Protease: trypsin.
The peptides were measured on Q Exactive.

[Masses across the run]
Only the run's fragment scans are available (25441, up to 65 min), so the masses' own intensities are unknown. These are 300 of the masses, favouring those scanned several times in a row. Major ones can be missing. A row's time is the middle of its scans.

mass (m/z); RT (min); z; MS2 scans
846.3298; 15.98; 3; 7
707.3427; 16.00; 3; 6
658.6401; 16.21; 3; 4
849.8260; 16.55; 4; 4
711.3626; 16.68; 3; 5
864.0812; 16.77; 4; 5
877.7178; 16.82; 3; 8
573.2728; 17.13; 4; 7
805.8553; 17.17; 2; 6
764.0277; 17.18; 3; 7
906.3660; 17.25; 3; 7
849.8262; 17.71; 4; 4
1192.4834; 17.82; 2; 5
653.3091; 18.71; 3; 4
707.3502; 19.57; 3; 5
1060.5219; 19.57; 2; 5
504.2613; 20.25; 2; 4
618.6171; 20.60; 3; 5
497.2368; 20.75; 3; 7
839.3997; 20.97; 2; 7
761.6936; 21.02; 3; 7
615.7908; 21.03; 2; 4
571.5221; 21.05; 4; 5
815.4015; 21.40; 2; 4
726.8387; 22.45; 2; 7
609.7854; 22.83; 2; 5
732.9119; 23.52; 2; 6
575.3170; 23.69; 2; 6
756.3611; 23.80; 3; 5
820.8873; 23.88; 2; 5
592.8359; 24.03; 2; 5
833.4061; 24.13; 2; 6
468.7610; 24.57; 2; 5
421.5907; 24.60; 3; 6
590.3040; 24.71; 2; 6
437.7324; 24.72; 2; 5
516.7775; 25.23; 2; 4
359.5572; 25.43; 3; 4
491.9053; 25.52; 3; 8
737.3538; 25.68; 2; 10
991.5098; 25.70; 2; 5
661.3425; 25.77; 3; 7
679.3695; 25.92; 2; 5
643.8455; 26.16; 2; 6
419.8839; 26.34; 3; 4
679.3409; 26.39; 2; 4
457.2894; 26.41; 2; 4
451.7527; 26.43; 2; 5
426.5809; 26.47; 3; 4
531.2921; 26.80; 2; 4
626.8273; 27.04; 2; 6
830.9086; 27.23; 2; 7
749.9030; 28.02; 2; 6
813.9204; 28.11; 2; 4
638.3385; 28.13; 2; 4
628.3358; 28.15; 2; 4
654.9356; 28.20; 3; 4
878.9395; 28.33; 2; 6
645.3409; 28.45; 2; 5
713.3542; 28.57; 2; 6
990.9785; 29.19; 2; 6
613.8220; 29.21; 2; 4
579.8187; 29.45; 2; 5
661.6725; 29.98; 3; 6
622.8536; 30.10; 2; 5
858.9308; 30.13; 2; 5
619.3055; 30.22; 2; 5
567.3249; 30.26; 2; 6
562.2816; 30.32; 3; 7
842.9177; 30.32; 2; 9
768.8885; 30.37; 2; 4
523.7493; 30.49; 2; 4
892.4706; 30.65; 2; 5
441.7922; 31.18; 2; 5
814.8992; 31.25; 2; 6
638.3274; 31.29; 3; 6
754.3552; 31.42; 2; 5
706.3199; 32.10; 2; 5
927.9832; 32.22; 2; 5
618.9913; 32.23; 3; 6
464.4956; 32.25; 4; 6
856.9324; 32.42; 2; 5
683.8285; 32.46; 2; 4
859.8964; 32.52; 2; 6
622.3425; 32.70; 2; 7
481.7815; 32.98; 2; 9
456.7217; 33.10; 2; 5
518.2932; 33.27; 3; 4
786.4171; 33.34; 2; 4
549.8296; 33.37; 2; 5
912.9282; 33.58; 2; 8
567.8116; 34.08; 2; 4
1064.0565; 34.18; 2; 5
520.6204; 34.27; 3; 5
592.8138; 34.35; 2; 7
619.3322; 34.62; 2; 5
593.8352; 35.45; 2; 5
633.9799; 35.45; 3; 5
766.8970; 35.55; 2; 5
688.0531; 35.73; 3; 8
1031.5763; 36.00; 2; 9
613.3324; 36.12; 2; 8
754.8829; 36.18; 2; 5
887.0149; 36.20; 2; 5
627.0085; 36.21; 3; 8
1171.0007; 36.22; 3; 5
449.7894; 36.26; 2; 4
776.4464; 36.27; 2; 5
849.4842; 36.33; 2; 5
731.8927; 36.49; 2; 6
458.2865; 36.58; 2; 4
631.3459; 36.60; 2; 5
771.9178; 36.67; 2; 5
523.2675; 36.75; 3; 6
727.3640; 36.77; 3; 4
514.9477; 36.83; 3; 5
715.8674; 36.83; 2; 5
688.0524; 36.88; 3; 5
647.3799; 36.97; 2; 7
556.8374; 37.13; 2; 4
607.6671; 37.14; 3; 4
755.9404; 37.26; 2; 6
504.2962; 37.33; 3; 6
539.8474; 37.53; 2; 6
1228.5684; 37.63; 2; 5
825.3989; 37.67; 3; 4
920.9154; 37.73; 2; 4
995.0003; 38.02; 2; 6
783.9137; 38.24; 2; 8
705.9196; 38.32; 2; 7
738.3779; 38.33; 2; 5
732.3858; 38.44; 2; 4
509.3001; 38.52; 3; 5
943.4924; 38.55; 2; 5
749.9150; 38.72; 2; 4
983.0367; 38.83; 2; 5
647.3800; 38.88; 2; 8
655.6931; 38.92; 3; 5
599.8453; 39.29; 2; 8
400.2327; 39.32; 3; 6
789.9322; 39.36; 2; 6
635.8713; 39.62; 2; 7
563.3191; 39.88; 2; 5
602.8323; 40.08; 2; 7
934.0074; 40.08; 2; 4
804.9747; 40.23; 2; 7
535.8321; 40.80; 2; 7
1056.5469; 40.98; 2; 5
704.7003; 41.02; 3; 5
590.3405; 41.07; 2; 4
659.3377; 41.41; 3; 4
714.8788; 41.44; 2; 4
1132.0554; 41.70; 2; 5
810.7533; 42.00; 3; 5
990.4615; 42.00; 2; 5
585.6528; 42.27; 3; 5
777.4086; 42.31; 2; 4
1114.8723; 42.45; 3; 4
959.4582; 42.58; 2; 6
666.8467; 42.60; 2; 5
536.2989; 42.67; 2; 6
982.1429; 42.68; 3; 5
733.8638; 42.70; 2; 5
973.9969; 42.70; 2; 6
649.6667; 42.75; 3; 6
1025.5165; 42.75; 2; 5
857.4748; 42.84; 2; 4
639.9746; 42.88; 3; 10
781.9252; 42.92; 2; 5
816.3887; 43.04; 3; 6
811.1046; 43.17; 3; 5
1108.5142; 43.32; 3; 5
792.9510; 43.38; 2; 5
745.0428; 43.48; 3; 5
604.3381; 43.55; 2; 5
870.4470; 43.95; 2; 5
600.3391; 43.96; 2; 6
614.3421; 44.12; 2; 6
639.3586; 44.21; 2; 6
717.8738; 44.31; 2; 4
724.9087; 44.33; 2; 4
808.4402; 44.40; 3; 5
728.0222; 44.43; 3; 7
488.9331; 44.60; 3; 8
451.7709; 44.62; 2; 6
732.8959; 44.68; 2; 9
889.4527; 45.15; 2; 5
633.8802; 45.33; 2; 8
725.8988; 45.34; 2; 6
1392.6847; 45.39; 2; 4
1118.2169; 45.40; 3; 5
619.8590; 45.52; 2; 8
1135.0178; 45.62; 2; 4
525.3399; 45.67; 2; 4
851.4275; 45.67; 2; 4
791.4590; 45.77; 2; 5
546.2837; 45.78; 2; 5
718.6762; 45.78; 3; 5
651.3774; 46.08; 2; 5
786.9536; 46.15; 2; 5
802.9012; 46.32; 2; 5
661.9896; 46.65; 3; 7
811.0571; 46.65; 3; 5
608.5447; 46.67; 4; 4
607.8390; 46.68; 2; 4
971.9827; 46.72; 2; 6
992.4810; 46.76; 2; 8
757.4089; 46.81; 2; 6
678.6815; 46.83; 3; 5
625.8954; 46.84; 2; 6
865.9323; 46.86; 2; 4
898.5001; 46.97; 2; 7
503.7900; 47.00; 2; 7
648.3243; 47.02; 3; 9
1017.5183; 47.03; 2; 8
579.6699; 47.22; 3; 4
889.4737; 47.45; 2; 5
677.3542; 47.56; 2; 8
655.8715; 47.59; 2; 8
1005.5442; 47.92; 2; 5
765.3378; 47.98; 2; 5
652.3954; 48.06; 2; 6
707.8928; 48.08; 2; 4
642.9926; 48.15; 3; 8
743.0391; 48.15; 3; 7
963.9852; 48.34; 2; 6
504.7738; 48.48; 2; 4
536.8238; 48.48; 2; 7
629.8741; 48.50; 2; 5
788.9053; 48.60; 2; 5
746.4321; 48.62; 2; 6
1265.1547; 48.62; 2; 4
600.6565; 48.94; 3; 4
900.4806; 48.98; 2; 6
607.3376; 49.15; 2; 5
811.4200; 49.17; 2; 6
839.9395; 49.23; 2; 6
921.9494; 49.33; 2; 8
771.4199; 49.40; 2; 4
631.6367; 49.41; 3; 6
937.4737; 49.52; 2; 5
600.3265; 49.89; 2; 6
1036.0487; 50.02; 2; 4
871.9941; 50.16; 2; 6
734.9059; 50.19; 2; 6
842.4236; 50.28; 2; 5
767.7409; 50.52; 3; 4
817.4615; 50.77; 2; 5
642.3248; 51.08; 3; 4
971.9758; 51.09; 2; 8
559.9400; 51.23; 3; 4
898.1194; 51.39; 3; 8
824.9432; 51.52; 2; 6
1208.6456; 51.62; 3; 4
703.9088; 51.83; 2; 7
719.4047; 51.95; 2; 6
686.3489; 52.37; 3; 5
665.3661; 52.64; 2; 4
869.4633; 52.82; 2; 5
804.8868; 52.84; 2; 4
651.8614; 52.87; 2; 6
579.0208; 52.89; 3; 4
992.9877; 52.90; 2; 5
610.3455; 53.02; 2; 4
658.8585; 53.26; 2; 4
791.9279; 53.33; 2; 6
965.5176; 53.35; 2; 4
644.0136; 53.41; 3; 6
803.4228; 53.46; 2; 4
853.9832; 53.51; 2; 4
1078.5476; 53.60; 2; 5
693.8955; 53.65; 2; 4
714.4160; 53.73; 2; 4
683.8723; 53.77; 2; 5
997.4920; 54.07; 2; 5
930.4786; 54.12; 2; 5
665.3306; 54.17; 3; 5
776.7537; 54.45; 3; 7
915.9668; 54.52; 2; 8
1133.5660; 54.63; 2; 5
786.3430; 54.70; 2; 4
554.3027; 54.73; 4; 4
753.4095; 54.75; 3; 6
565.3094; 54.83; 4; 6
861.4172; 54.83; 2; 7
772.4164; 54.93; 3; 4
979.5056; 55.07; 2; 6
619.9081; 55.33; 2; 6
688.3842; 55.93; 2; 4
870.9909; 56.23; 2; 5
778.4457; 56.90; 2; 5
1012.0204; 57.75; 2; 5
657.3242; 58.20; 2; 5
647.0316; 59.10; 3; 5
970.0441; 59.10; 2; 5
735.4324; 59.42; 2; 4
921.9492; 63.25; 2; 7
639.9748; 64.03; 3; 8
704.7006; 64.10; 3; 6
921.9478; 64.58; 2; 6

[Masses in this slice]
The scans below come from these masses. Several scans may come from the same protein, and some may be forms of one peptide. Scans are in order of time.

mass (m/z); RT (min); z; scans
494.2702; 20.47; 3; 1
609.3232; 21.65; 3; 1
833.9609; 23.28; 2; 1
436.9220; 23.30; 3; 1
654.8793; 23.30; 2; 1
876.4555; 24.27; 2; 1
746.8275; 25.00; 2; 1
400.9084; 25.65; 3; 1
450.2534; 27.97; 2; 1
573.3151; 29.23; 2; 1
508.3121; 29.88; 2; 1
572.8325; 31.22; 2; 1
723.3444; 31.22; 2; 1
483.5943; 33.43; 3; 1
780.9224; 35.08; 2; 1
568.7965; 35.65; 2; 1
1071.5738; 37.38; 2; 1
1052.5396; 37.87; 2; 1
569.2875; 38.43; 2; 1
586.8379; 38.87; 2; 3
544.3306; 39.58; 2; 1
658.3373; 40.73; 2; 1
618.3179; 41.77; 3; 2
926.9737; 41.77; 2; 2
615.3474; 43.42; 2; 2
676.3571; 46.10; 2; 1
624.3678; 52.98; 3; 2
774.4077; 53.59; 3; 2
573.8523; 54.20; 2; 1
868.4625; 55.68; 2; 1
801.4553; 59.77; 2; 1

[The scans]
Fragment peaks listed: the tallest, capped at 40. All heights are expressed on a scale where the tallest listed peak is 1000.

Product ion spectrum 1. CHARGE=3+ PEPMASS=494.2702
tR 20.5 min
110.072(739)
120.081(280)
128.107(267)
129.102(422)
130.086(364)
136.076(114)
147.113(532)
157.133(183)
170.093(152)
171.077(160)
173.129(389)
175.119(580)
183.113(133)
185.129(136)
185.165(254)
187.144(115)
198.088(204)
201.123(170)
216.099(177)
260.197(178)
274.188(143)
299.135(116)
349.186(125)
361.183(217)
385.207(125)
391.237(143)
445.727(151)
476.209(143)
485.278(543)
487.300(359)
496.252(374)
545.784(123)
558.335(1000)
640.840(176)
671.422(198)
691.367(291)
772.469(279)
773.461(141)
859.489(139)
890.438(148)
Assignments: 147.113 is y1+, 260.197 is y2+, 391.237 is y3+, 640.840 is y11++, 691.367 is y12++, 201.123 is b2+, 545.784 is b10++, 129.102 is y1-H2O+, 130.086 is y1-NH3+, 183.113 is b2-H2O+, 173.129 is a2+, 110.072 is H immonium
Matches:
1. VTEGRPHVVDMIK - probable, 90%

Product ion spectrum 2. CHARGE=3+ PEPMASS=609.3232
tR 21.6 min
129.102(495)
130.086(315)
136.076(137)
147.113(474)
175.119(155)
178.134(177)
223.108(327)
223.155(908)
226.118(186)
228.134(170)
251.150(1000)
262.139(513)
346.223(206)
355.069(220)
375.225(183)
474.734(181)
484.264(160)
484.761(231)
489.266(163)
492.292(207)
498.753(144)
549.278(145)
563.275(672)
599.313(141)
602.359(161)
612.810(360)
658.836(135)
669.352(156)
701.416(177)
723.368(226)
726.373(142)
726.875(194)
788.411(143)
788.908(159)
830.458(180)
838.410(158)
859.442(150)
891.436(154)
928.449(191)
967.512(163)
Assignments: 147.113 is y1+, 262.139 is y2+, 375.225 is y3+, 489.266 is y4+, 701.416 is y6+, 830.458 is y7+, 967.512 is y8+, 484.264 is y8++, 599.313 is y10++, 788.411 is y13++, 251.150 is b2+, 492.292 is b4+, 859.442 is b7+, 498.753 is b8++, 563.275 is b9++, 612.810 is b10++, 669.352 is b11++, 726.373 is b12++, 129.102 is y1-H2O+, 130.086 is y1-NH3+, 658.836 is y11-H2O++, 346.223 is b3-H2O+, 223.155 is a2+, 228.134 is int LN, 726.875 is b12++ 13C, 788.908 is y13++ 13C
Matches:
1. HLLQHTEHEVLNLDK - confident, 99%

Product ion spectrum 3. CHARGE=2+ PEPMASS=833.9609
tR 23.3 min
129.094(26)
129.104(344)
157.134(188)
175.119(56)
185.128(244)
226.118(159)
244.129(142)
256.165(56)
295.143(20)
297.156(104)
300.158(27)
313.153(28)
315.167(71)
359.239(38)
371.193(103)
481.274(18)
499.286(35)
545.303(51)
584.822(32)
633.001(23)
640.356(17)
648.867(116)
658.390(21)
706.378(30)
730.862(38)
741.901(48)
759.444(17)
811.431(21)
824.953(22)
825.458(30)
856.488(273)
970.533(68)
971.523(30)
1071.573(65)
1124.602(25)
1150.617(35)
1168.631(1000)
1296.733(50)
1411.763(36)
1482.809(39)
Assignments: 175.119 is y1+, 359.239 is y3+, 545.303 is y5+, 658.390 is y6+, 759.444 is y7+, 856.488 is y8+, 970.533 is y9+, 1071.573 is y10+, 1168.631 is y11+, 584.822 is y11++, 1296.733 is y12+, 648.867 is y12++, 1411.763 is y13+, 706.378 is y13++, 1482.809 is y14+, 741.901 is y14++, 185.128 is b2+, 256.165 is b3+, 371.193 is b4+, 499.286 is b5+, 811.431 is b8+, 1150.617 is y11-H2O+, 640.356 is y12-NH3++, 481.274 is b5-H2O+, 157.134 is a2+, 824.953 is prec-H2O++, 825.458 is prec-NH3++, 244.129 is int DK, 300.158 is int IAD, 313.153 is int PTN, 315.167 is int ADK
Matches:
1. AIADKPTNPTLGEIAR - confident, 99%

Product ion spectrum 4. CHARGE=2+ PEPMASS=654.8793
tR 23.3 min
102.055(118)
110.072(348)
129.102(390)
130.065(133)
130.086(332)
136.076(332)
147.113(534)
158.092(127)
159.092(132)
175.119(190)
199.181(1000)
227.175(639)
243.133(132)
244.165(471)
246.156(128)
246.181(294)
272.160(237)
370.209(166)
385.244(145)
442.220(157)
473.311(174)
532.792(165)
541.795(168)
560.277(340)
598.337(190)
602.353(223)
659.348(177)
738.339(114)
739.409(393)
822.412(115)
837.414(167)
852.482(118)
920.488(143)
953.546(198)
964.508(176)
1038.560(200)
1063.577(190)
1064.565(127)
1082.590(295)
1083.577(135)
Assignments: 147.113 is y1+, 246.181 is y2+, 473.311 is y5+, 602.353 is y6+, 739.409 is y7+, 370.209 is y7++, 953.546 is y9+, 1082.590 is y10+, 541.795 is y10++, 598.337 is y11++, 227.175 is b2+, 964.508 is b9+, 1063.577 is b10+, 129.102 is y1-H2O+, 130.086 is y1-NH3+, 1064.565 is y10-H2O+, 532.792 is y10-H2O++, 199.181 is a2+, 243.133 is int LE, 102.055 is E immonium, 110.072 is H immonium
Matches:
1. LLETLHEGAVVK - confident, 99%

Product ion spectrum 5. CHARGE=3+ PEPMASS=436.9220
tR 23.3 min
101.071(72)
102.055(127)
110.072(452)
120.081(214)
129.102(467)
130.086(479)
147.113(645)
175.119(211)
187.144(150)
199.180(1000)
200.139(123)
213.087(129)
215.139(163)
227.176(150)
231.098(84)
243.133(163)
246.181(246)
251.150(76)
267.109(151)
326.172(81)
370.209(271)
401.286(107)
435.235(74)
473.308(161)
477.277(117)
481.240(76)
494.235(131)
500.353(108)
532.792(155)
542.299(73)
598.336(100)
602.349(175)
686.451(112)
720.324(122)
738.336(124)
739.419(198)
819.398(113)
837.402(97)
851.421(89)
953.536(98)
Same neutral mass as scan 4, in a different charge state and at about the same time. Recurring here: scan 4's y1+, y2+, y5+, y6+, y7+, y7++, y9+ and y11++.
Assignments: 147.113 is y1+, 246.181 is y2+, 473.308 is y5+, 602.349 is y6+, 739.419 is y7+, 370.209 is y7++, 953.536 is y9+, 477.277 is y9++, 598.336 is y11++, 227.176 is b2+, 129.102 is y1-H2O+, 130.086 is y1-NH3+, 532.792 is y10-H2O++, 199.180 is a2+, 187.144 is int TL-CO, 213.087 is int ET-H2O, 215.139 is int TL, 231.098 is int ET, 243.133 is int LE, 251.150 is int LH, 267.109 is int HE, 481.240 is int ETLH, 102.055 is E immonium, 110.072 is H immonium
Matches:
1. LLETLHEGAVVK - confident, 99%

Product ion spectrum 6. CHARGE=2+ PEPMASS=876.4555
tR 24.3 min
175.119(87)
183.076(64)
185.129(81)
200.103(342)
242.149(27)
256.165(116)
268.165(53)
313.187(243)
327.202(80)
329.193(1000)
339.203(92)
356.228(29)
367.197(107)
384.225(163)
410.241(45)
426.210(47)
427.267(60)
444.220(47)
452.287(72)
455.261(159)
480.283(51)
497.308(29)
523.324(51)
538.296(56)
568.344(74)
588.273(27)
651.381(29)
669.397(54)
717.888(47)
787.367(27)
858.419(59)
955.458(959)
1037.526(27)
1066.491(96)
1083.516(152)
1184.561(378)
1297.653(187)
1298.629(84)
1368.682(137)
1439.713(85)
Assignments: 1037.526 is y9+, 1184.561 is y10+, 1297.653 is y11+, 185.129 is b2+, 256.165 is b3+, 327.202 is b4+, 455.261 is b5+, 568.344 is b6+, 651.381 is b7-CH4SO+, 427.267 is a5+
Matches:
1. ALAAQLM[+15.9949]SKVDTM[+15.9949]GRK - possible, 50%

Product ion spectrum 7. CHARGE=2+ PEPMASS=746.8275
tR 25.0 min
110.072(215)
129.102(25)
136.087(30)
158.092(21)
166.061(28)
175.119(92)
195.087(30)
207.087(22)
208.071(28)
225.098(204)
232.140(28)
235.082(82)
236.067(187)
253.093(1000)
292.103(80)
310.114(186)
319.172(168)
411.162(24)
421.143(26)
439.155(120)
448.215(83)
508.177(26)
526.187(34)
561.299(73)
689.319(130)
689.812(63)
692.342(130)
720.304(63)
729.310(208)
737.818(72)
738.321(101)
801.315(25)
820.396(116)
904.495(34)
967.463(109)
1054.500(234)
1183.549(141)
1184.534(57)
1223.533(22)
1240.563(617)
Assignments: 175.119 is y1+, 232.140 is y2+, 319.172 is y3+, 448.215 is y4+, 561.299 is y5+, 692.342 is y6+, 820.396 is y7+, 967.463 is y8+, 1054.500 is y9+, 1183.549 is y10+, 1240.563 is y11+, 689.319 is y12++, 253.093 is b2+, 310.114 is b3+, 439.155 is b4+, 526.187 is b5+, 801.315 is b7+, 158.092 is y1-NH3+, 1223.533 is y11-NH3+, 235.082 is b2-H2O+, 292.103 is b3-H2O+, 421.143 is b4-H2O+, 508.177 is b5-H2O+, 225.098 is a2+, 411.162 is a4+, 737.818 is prec-H2O++, 738.321 is prec-NH3++, 195.087 is int HG, 110.072 is H immonium
Matches:
1. DHGESFQMLESGR - confident, 99%

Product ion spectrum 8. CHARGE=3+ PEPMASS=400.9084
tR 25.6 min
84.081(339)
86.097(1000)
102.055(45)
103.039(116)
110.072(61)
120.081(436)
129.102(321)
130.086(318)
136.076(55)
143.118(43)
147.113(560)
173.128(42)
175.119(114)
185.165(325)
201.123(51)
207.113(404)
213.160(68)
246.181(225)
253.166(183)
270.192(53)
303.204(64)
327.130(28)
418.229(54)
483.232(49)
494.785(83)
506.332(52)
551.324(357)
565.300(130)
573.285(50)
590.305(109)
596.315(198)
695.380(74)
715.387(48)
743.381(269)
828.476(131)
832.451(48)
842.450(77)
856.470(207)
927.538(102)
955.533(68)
Assignments: 147.113 is y1+, 246.181 is y2+, 506.332 is y4+, 832.451 is y8+, 494.785 is y9++, 551.324 is y10++, 213.160 is b2+, 695.380 is b7+, 842.450 is b8+, 955.533 is b9+, 129.102 is y1-H2O+, 130.086 is y1-NH3+, 253.166 is b5-H2O++, 185.165 is a2+, 927.538 is a9+, 270.192 is int LR, 327.130 is int PGGD, 84.081 is K-NH3 immonium, 86.097 is L/I immonium, 120.081 is F immonium
Matches:
1. VLRPGGDFLVK - confident, 99%

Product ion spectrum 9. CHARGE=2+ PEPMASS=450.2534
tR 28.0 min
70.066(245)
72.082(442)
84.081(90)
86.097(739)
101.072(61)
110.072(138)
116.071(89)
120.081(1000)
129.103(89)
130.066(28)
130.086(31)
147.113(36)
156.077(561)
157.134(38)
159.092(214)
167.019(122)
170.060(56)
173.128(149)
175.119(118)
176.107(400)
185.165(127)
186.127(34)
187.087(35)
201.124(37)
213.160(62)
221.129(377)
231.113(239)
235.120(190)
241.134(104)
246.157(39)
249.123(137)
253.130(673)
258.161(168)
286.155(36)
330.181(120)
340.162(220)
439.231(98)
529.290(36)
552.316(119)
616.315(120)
Assignments: 156.077 is y1+, 253.130 is y2+, 340.162 is y3+, 439.231 is y4+, 552.316 is y5+, 249.123 is b2+, 235.120 is y2-H2O+, 231.113 is b2-H2O+, 330.181 is b3-H2O+, 221.129 is a2+, 173.128 is int TV-CO, 185.165 is int VL-CO, 201.124 is int TV, 213.160 is int VL, 70.066 is P immonium, 72.082 is V immonium, 86.097 is L/I immonium, 110.072 is H immonium, 120.081 is F immonium
Matches:
1. FTVLVSPH - confident, 99%

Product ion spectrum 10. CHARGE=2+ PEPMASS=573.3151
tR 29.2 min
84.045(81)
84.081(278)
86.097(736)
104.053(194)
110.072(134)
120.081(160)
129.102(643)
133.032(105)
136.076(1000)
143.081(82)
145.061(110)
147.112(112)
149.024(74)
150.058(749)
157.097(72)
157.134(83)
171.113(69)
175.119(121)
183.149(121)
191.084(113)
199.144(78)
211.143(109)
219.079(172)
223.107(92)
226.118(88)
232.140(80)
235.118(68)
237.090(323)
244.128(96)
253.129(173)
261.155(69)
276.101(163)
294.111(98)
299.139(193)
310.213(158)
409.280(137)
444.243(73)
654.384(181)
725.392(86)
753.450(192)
Assignments: 150.058 is y1+, 237.090 is y2+, 294.111 is y3+, 654.384 is b6+, 753.450 is b7+, 219.079 is y2-H2O+, 276.101 is y3-H2O+, 226.118 is int VGS-H2O, 244.128 is int VGS, 310.213 is int PIV, 409.280 is int PIVV, 84.081 is K-NH3 immonium, 86.097 is L/I immonium, 104.053 is M immonium
Matches:
1. TDKPIVVVGSM - confident, 99%

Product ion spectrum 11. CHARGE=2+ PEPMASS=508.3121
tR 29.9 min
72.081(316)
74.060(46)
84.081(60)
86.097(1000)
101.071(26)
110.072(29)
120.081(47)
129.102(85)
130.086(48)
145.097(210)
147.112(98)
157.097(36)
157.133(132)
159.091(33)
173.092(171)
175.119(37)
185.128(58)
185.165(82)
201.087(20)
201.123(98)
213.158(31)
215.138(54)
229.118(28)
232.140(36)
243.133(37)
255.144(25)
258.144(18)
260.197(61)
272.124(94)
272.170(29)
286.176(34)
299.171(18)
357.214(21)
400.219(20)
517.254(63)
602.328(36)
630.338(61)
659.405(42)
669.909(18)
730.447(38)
Assignments: 147.112 is y1+, 260.197 is y2+, 659.405 is y6+, 730.447 is y7+, 173.092 is b2+, 286.176 is b3+, 357.214 is b4+, 129.102 is y1-H2O+, 130.086 is y1-NH3+, 74.060 is a1+, 145.097 is a2+, 157.133 is int AL-CO, 185.128 is int AL, 215.138 is int TL, 299.171 is int LNA, 400.219 is int ATLN, 84.081 is K-NH3 immonium, 86.097 is L/I immonium
Matches:
1. TALATLNALK - confident, 99%

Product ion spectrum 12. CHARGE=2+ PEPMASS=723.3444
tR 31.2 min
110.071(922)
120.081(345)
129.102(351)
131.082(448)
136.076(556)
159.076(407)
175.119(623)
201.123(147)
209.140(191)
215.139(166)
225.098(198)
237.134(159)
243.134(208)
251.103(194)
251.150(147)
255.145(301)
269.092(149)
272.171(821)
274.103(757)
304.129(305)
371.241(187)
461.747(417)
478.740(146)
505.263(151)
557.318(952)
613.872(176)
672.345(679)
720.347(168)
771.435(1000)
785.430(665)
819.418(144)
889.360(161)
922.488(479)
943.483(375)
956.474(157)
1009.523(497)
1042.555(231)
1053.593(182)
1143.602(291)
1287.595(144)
Assignments: 175.119 is y1+, 272.171 is y2+, 371.241 is y3+, 557.318 is y4+, 672.345 is y5+, 785.430 is y6+, 922.488 is y7+, 461.747 is y7++, 1009.523 is y8+, 505.263 is y8++, 159.076 is b2+, 274.103 is b3+, 889.360 is b8+, 255.145 is y2-NH3+, 131.082 is a2+, 225.098 is int SH, 251.103 is int YS, 251.150 is int HL, 110.071 is H immonium, 136.076 is Y immonium
Matches:
1. SADYSHLDWVPR - confident, 99%

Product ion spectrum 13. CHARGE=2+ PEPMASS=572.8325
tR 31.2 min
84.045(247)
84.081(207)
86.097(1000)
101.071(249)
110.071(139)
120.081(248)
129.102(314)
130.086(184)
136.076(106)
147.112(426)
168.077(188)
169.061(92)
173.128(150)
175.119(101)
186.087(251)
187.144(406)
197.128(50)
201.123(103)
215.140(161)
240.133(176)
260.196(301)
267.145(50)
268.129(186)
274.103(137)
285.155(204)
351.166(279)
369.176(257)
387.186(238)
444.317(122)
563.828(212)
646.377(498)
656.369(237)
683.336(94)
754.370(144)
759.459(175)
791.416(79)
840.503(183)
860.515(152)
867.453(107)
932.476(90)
Assignments: 147.112 is y1+, 260.196 is y2+, 444.317 is y4+, 646.377 is y6+, 759.459 is y7+, 860.515 is y8+, 186.087 is b2+, 285.155 is b3+, 129.102 is y1-H2O+, 130.086 is y1-NH3+, 168.077 is b2-H2O+, 169.061 is b2-NH3+, 267.145 is b3-H2O+, 268.129 is b3-NH3+, 369.176 is b4-NH3+, 683.336 is b7-H2O+, 754.370 is b8-H2O+, 867.453 is b9-H2O+, 101.071 is a1+, 563.828 is prec-H2O++, 173.128 is int VT-CO, 187.144 is int TL-CO, 197.128 is int TL-H2O, 201.123 is int VT, 215.140 is int TL, 274.103 is int SDA, 387.186 is int LSDA, 84.045 is Q-NH3 immonium, 84.081 is K-NH3 immonium, 86.097 is L/I immonium
Matches:
1. QGVTLSDALLK - confident, 99%

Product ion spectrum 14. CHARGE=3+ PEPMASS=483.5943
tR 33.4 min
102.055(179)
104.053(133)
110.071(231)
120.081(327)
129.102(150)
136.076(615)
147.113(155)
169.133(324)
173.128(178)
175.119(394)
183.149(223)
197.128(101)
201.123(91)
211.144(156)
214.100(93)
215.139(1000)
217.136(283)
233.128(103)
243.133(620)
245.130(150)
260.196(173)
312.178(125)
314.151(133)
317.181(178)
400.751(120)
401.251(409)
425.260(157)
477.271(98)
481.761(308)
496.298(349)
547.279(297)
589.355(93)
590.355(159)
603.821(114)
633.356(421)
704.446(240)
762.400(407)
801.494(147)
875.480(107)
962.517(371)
Assignments: 175.119 is y1+, 312.178 is y2+, 425.260 is y3+, 496.298 is y4+, 633.356 is y5+, 317.181 is y5++, 762.400 is y6+, 875.480 is y7+, 962.517 is y8+, 481.761 is y8++, 547.279 is y9++, 603.821 is y10++, 243.133 is b2+, 215.139 is a2+, 173.128 is int SI-CO, 201.123 is int SI, 217.136 is int IM-CO, 245.130 is int IM, 102.055 is E immonium, 104.053 is M immonium, 110.071 is H immonium
Matches:
1. LEIMSIEHALHR - confident, 99%

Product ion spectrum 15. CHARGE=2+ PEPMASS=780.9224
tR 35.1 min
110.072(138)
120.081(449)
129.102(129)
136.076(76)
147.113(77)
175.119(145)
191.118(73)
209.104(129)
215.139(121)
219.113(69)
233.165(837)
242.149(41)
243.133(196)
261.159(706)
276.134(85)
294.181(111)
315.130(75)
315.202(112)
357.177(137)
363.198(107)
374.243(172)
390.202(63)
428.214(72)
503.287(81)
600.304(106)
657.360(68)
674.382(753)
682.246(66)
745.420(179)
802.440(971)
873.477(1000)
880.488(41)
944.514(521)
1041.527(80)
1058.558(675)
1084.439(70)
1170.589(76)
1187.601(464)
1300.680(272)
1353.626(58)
Assignments: 175.119 is y1+, 363.198 is y3+, 674.382 is y6+, 745.420 is y7+, 802.440 is y8+, 873.477 is y9+, 944.514 is y10+, 1058.558 is y11+, 1187.601 is y12+, 1300.680 is y13+, 261.159 is b2+, 374.243 is b3+, 503.287 is b4+, 657.360 is y6-NH3+, 1041.527 is y11-NH3+, 600.304 is b5-NH3+, 233.165 is a2+, 215.139 is int TL, 243.133 is int LE, 315.130 is int ENA, 357.177 is int LEN, 428.214 is int LENA, 120.081 is F immonium
Matches:
1. FILENAAGAPTLTSR - confident, 99%

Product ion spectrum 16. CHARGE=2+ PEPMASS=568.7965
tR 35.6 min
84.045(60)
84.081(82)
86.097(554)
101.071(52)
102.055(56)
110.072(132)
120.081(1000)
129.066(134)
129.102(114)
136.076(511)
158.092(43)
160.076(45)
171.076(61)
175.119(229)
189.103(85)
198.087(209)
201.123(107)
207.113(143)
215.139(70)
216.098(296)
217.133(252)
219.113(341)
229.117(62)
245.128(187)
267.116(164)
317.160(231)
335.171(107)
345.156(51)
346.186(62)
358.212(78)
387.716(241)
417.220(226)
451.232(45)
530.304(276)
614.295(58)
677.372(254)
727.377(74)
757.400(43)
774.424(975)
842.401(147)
Assignments: 175.119 is y1+, 346.186 is y3+, 417.220 is y4+, 530.304 is y5+, 677.372 is y6+, 774.424 is y7+, 387.716 is y7++, 129.066 is b2+, 216.098 is b3+, 158.092 is y1-NH3+, 757.400 is y7-NH3+, 198.087 is b3-H2O+, 345.156 is b4-H2O+, 101.071 is a2+, 217.133 is int FP-CO, 245.128 is int FP, 358.212 is int PFL, 86.097 is L/I immonium, 120.081 is F immonium
Matches:
1. AGSFPFLANGR - confident, 99%
Likely co-fragmented peptide: YMDLYFER, charge 2, m/z 568.76; its peaks: 451.232 is y3+, 614.295 is y4+, 727.377 is y5+, 842.401 is y6+

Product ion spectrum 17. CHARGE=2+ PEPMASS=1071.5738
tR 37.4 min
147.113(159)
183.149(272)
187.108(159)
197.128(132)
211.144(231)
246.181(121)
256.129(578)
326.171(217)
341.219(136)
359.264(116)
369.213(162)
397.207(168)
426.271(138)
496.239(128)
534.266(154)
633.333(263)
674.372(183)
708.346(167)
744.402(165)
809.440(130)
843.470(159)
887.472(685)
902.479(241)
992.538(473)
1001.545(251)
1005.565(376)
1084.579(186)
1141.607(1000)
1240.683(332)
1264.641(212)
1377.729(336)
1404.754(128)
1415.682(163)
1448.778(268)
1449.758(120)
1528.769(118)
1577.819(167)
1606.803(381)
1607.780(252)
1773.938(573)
Assignments: 147.113 is y1+, 246.181 is y2+, 359.264 is y3+, 674.372 is y6+, 1084.579 is y10+, 1141.607 is y11+, 1240.683 is y12+, 1377.729 is y13+, 1448.778 is y14+, 1577.819 is y15+, 1773.938 is y17+, 887.472 is y17++, 992.538 is y19++, 256.129 is b3+, 369.213 is b4+, 902.479 is b9+, 1001.545 is b10+, 341.219 is a4+, 183.149 is int PL-CO, 197.128 is int PV, 211.144 is int PL, 326.171 is int PVE, 397.207 is int PVEA, 534.266 is int PVEAH, 633.333 is int PVEAHV
Matches:
1. SAPLPVEAHVGPELAGEELVK - confident, 99%

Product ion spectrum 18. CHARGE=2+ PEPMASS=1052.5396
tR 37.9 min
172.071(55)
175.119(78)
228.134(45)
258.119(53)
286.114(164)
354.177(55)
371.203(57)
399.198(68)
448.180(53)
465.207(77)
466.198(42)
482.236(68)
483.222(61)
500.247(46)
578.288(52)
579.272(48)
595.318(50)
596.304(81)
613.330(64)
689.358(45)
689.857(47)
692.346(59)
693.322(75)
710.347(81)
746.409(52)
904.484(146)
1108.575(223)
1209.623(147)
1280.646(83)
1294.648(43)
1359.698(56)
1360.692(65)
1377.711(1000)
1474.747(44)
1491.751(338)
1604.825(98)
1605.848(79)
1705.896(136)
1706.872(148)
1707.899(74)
Assignments: 175.119 is y1+, 746.409 is y7+, 904.484 is y9+, 1108.575 is y11+, 1209.623 is y12+, 1280.646 is y13+, 1377.711 is y14+, 689.358 is y14++, 1491.751 is y15+, 1604.825 is y16+, 1705.896 is y17+, 172.071 is b2+, 286.114 is b3+, 399.198 is b4+, 500.247 is b5+, 613.330 is b6+, 1359.698 is y14-H2O+, 1360.692 is y14-NH3+, 482.236 is b5-H2O+, 483.222 is b5-NH3+, 595.318 is b6-H2O+, 596.304 is b6-NH3+, 710.347 is b7-NH3+, 258.119 is a3+, 371.203 is a4+, 228.134 is int NI, 689.857 is y14++ 13C
Matches:
1. GNNITLNPATGFGTATNATLR - confident, 99%

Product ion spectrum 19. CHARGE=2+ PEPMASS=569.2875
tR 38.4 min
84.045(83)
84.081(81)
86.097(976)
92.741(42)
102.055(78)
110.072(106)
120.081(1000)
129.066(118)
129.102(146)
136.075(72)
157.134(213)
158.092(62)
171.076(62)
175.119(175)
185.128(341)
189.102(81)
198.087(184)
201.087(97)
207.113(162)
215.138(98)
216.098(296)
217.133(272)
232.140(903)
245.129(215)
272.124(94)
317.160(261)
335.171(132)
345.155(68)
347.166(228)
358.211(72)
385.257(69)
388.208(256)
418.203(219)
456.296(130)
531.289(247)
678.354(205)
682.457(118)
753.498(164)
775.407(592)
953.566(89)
Against scan 16, this peptide measures about 0.98 Da heavier. The peaks in common include scan 16's b2+, b3+ and y1+. Moved by the same mass: that scan's y3+ to 347.166, y4+ to 418.203, y5+ to 531.289, y6+ to 678.354, y7+ to 775.407.
Assignments: 175.119 is y1+, 232.140 is y2+, 347.166 is y3+, 418.203 is y4+, 531.289 is y5+, 678.354 is y6+, 775.407 is y7+, 388.208 is y7++, 129.066 is b2+, 216.098 is b3+, 158.092 is y1-NH3+, 198.087 is b3-H2O+, 345.155 is b4-H2O+, 157.134 is int LA-CO, 185.128 is int LA, 217.133 is int FP-CO, 245.129 is int FP, 358.211 is int PFL, 86.097 is L/I immonium, 120.081 is F immonium
Matches:
1. AGSFPFLAN[+0.9840]GR - confident, 99%

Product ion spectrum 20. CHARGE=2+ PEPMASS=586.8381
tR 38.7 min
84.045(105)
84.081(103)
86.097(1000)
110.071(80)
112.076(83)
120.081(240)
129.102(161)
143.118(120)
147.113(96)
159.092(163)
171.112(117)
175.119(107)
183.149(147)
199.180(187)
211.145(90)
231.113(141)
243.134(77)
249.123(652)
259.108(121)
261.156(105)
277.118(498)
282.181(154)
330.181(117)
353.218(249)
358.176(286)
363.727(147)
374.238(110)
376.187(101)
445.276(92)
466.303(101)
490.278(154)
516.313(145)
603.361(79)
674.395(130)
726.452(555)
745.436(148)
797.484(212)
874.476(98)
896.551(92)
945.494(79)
Assignments: 147.113 is y1+, 261.156 is y2+, 374.238 is y3+, 445.276 is y4+, 516.313 is y5+, 726.452 is y7+, 363.727 is y7++, 797.484 is y8+, 896.551 is y9+, 277.118 is b2+, 376.187 is b3+, 129.102 is y1-H2O+, 259.108 is b2-H2O+, 358.176 is b3-H2O+, 249.123 is a2+, 143.118 is int VA-CO, 171.112 is int VA, 183.149 is int PL-CO, 211.145 is int PL, 282.181 is int APL, 353.218 is int APLA, 466.303 is int PLAAL, 84.045 is E-H2O immonium, 84.081 is K-NH3 immonium, 86.097 is L/I immonium, 120.081 is F immonium
Matches:
1. EFVAPLAALNK - confident, 99%

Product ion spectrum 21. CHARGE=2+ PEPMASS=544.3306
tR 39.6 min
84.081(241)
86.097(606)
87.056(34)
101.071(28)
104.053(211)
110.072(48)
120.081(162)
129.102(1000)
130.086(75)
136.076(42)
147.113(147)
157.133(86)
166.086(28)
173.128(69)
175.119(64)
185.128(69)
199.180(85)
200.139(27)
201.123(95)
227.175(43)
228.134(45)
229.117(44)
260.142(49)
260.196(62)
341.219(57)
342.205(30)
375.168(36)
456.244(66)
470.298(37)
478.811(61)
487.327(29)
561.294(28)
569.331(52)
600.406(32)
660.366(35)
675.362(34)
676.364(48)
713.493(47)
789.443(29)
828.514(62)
Assignments: 147.113 is y1+, 260.196 is y2+, 487.327 is y4+, 600.406 is y5+, 713.493 is y6+, 828.514 is y7+, 478.811 is y8++, 260.142 is b2+, 375.168 is b3+, 129.102 is y1-H2O+, 130.086 is y1-NH3+, 470.298 is y4-NH3+, 341.219 is int LLN, 456.244 is int DLLN, 84.081 is K-NH3 immonium, 86.097 is L/I immonium, 87.056 is N immonium, 104.053 is M immonium
Matches:
1. MKDLLNLLK - confident, 99%

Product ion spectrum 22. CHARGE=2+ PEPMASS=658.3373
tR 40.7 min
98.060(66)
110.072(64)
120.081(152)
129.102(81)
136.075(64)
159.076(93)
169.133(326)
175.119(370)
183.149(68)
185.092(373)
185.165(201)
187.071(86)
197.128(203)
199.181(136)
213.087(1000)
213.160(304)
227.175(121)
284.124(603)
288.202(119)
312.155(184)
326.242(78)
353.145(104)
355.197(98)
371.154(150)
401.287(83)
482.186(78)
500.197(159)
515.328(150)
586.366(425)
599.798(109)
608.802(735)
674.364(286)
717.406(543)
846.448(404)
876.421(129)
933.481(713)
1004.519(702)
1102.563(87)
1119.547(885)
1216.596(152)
Assignments: 175.119 is y1+, 288.202 is y2+, 401.287 is y3+, 515.328 is y4+, 586.366 is y5+, 717.406 is y6+, 846.448 is y7+, 933.481 is y8+, 1004.519 is y9+, 1119.547 is y10+, 1216.596 is y11+, 608.802 is y11++, 197.128 is b2+, 312.155 is b3+, 599.798 is y11-H2O++, 169.133 is a2+, 159.076 is int AS, 185.092 is int PD-CO, 187.071 is int DA, 199.181 is int LL-CO, 213.087 is int PD, 227.175 is int LL, 284.124 is int PDA, 371.154 is int PDAS, 500.197 is int PDASE
Matches:
1. VPDASEMANLLR - confident, 99%

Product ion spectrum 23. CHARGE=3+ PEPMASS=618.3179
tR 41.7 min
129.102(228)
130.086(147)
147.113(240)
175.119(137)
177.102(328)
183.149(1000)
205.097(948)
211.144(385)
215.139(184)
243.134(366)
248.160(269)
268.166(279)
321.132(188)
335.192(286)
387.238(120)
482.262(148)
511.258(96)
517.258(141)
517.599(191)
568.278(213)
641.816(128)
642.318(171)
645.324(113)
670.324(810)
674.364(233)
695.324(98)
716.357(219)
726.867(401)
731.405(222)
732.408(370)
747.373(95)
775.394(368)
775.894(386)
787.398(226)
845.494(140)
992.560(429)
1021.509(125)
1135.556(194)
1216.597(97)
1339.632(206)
Assignments: 147.113 is y1+, 248.160 is y2+, 335.192 is y3+, 482.262 is y4+, 645.324 is y5+, 716.357 is y6+, 787.398 is y7+, 1021.509 is y9+, 511.258 is y9++, 1135.556 is y11+, 568.278 is y11++, 641.816 is y12++, 1339.632 is y13+, 670.324 is y13++, 726.867 is y14++, 775.394 is y15++, 205.097 is b2+, 129.102 is y1-H2O+, 130.086 is y1-NH3+, 177.102 is a2+, 183.149 is int PL-CO, 211.144 is int PL, 268.166 is int PLG, 642.318 is y12++ 13C, 775.894 is y15++ 13C
Matches:
1. FGVPLGFGGPHAAYFSTK - confident, 99%

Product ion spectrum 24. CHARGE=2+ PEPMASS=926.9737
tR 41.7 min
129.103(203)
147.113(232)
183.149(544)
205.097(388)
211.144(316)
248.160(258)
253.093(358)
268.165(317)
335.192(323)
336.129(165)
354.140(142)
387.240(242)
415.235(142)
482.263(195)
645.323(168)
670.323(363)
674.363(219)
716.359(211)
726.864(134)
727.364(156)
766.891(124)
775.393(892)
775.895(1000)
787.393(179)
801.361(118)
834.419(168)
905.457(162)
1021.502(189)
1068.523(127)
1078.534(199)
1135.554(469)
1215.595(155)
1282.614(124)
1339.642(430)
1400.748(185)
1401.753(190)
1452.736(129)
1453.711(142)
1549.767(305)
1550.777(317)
The same neutral mass as scan 23, in a different charge state and at about the same time. Shared peaks include that scan's y6+, y7+, y9+, y11+, y13+, y13++, y14++ and y15++.
Assignments: 147.113 is y1+, 248.160 is y2+, 335.192 is y3+, 482.263 is y4+, 645.323 is y5+, 716.359 is y6+, 787.393 is y7+, 1021.502 is y9+, 1078.534 is y10+, 1135.554 is y11+, 1282.614 is y12+, 1339.642 is y13+, 670.323 is y13++, 1452.736 is y14+, 726.864 is y14++, 1549.767 is y15+, 775.393 is y15++, 205.097 is b2+, 129.103 is y1-H2O+, 183.149 is int PL-CO, 211.144 is int PL, 268.165 is int PLG, 415.235 is int PLGF, 727.364 is y14++ 13C, 775.895 is y15++ 13C, 1550.777 is y15+ 13C
Matches:
1. FGVPLGFGGPHAAYFSTK - confident, 99%

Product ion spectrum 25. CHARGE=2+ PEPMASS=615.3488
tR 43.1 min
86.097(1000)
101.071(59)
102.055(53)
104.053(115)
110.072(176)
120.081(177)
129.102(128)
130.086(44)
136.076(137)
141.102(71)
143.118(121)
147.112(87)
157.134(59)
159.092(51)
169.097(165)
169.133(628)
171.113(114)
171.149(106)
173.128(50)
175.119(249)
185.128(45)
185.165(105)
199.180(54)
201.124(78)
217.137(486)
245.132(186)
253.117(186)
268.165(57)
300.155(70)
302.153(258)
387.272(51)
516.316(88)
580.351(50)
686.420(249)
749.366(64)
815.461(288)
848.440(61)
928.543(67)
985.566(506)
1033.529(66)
Assignments: 175.119 is y1+, 387.272 is y3+, 516.316 is y4+, 686.420 is y6+, 815.461 is y7+, 928.543 is y8+, 985.566 is y9+, 245.132 is b2+, 302.153 is b3+, 217.137 is a2+, 143.118 is int GL-CO, 171.113 is int GL, 300.155 is int GLE, 86.097 is L/I immonium, 102.055 is E immonium, 104.053 is M immonium
Matches:
1. LMGLEAVEIVR - confident, 99%

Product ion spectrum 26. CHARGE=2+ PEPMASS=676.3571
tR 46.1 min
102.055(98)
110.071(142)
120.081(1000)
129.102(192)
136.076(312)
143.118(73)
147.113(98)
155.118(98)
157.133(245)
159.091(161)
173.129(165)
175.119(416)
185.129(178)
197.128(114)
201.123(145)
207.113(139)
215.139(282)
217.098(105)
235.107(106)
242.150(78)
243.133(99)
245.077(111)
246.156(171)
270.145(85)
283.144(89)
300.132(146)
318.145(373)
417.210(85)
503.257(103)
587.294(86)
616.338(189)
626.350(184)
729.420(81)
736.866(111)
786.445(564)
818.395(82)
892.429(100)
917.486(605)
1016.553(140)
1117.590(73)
Assignments: 175.119 is y1+, 246.156 is y2+, 503.257 is y4+, 616.338 is y5+, 729.420 is y6+, 786.445 is y7+, 917.486 is y8+, 1016.553 is y9+, 235.107 is b2+, 217.098 is b2-H2O+, 318.145 is b3-H2O+, 417.210 is b4-H2O+, 207.113 is a2+, 173.129 is int TV-CO, 201.123 is int TV, 242.150 is int LQ, 102.055 is E immonium, 120.081 is F immonium
Matches:
1. FSTVMGLLQEAR - confident, 99%

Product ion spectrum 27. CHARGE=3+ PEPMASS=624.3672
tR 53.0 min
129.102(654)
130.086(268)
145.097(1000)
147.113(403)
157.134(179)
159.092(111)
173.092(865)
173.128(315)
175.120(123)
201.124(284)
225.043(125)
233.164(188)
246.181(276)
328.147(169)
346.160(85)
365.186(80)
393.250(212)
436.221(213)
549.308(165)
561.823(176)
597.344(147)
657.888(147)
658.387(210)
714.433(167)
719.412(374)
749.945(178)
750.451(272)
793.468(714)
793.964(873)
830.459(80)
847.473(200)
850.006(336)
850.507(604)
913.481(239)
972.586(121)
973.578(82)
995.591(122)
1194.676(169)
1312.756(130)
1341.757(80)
Assignments: 147.113 is y1+, 246.181 is y2+, 393.250 is y3+, 972.586 is y9+, 657.888 is y11++, 714.433 is y12++, 749.945 is y13++, 793.468 is y14++, 850.006 is y15++, 173.092 is b2+, 129.102 is y1-H2O+, 130.086 is y1-NH3+, 145.097 is a2+, 173.128 is int IS-CO, 201.124 is int IS, 159.092 is W immonium, 658.387 is y11++ 13C, 750.451 is y13++ 13C, 793.964 is y14++ 13C, 850.507 is y15++ 13C
Matches:
1. TAISALWRPALVQAFVK - confident, 99%

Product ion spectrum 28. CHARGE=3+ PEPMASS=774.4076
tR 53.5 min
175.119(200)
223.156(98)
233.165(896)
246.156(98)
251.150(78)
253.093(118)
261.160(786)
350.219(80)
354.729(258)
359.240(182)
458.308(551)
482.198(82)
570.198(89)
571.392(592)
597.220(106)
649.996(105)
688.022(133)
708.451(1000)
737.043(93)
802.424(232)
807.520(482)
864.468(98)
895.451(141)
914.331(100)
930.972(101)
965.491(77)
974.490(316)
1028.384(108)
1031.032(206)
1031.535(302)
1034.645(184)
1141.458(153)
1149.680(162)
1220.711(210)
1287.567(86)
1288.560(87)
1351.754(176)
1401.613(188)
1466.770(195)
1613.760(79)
Assignments: 175.119 is y1+, 246.156 is y2+, 359.240 is y3+, 458.308 is y4+, 571.392 is y5+, 708.451 is y6+, 354.729 is y6++, 807.520 is y7+, 1034.645 is y9+, 1149.680 is y10+, 1220.711 is y11+, 1351.754 is y12+, 1466.770 is y13+, 802.424 is y14++, 895.451 is y16++, 930.972 is y17++, 974.490 is y18++, 649.996 is y18+++, 1031.032 is y19++, 261.160 is b2+, 1287.567 is b12+, 1401.613 is b13+, 1613.760 is b15+, 965.491 is y18-H2O++, 233.165 is a2+, 223.156 is int HI-CO, 251.150 is int HI, 253.093 is int HD, 350.219 is int IVH, 1031.535 is y19++ 13C, 1288.560 is b12+ 13C
Matches:
1. IFISAGEHDMADNIVHIVLAR - confident, 99%

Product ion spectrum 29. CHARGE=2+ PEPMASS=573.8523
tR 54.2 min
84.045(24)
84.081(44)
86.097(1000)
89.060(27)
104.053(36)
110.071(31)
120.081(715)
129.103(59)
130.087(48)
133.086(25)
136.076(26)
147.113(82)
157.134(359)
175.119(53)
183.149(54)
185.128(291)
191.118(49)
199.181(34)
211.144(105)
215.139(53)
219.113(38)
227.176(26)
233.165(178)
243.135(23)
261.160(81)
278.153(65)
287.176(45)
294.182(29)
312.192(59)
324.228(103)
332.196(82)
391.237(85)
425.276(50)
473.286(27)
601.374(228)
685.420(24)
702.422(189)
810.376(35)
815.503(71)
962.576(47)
Assignments: 147.113 is y1+, 278.153 is y2+, 391.237 is y3+, 601.374 is y5+, 702.422 is y6+, 815.503 is y7+, 962.576 is y8+, 185.128 is b2+, 332.196 is b3+, 129.103 is y1-H2O+, 130.087 is y1-NH3+, 157.134 is a2+, 183.149 is int PL-CO, 191.118 is int AF-CO, 199.181 is int LL-CO, 211.144 is int PL, 215.139 is int LT, 219.113 is int AF, 227.176 is int LL, 233.165 is int FL-CO, 261.160 is int FL, 294.182 is int LTP-H2O, 312.192 is int LTP, 324.228 is int PLL, 425.276 is int LTPL, 84.081 is K-NH3 immonium, 86.097 is L/I immonium, 104.053 is M immonium, 120.081 is F immonium
Matches:
1. LAFLTPLLMK - confident, 99%

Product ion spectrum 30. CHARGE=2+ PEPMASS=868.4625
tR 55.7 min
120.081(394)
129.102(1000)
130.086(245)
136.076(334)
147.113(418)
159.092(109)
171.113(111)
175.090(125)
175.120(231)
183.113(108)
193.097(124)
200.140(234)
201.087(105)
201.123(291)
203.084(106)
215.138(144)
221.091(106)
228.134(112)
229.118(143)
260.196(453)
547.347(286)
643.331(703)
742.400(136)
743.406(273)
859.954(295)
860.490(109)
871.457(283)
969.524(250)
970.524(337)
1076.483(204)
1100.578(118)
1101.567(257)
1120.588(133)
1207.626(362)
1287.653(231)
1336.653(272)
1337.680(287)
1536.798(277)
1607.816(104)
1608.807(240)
Assignments: 147.113 is y1+, 260.196 is y2+, 547.347 is y5+, 1120.588 is y10+, 1207.626 is y11+, 1336.653 is y12+, 1536.798 is y14+, 1607.816 is y15+, 200.140 is b2+, 1076.483 is b10+, 129.102 is y1-H2O+, 130.086 is y1-NH3+, 183.113 is b2-NH3+, 859.954 is prec-NH3++
Matches:
1. KASLESMEAEISSLLK - confident, 99%

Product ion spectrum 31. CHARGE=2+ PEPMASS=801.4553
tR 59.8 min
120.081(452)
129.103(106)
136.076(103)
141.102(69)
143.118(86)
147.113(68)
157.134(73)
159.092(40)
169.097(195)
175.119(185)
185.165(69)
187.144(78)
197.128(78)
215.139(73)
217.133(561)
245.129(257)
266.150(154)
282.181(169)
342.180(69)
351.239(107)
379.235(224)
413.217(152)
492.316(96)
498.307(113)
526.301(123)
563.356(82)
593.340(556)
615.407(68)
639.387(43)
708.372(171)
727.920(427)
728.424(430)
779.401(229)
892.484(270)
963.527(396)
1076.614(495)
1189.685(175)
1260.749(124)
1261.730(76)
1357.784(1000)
Assignments: 175.119 is y1+, 593.340 is y5+, 708.372 is y6+, 779.401 is y7+, 892.484 is y8+, 963.527 is y9+, 1076.614 is y10+, 1189.685 is y11+, 1260.749 is y12+, 1357.784 is y13+, 727.920 is y14++, 245.129 is b2+, 342.180 is b3+, 413.217 is b4+, 526.301 is b5+, 639.387 is b6+, 217.133 is a2+, 498.307 is a5+, 141.102 is int PA-CO, 169.097 is int PA, 187.144 is int TI-CO, 197.128 is int TI-H2O, 215.139 is int TI, 266.150 is int PPA, 282.181 is int PAI, 379.235 is int PPAI, 492.316 is int PPAIL, 563.356 is int PPAILA, 120.081 is F immonium, 728.424 is y14++ 13C
Matches:
1. FPPAILALADGTIFR - confident, 99%

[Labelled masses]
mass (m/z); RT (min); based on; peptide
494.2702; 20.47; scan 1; VTEGRPHVVDMIK
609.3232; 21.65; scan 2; HLLQHTEHEVLNLDK
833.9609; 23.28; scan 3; AIADKPTNPTLGEIAR
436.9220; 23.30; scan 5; LLETLHEGAVVK
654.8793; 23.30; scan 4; LLETLHEGAVVK
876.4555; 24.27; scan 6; ALAAQLM[+15.9949]SKVDTM[+15.9949]GRK (only a guess)
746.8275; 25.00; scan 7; DHGESFQMLESGR
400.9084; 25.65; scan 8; VLRPGGDFLVK
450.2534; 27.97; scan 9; FTVLVSPH
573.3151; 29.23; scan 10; TDKPIVVVGSM
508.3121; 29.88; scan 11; TALATLNALK
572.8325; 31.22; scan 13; QGVTLSDALLK
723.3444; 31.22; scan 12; SADYSHLDWVPR
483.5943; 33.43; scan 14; LEIMSIEHALHR
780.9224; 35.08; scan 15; FILENAAGAPTLTSR
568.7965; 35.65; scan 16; AGSFPFLANGR
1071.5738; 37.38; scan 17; SAPLPVEAHVGPELAGEELVK
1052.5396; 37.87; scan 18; GNNITLNPATGFGTATNATLR
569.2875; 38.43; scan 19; AGSFPFLAN[+0.9840]GR
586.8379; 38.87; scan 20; EFVAPLAALNK
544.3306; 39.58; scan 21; MKDLLNLLK
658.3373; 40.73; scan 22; VPDASEMANLLR
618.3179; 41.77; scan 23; FGVPLGFGGPHAAYFSTK
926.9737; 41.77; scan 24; FGVPLGFGGPHAAYFSTK
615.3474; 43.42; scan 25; LMGLEAVEIVR
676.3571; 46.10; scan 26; FSTVMGLLQEAR
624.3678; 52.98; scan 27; TAISALWRPALVQAFVK
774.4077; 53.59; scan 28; IFISAGEHDMADNIVHIVLAR
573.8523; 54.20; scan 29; LAFLTPLLMK
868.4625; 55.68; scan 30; KASLESMEAEISSLLK
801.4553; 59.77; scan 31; FPPAILALADGTIFR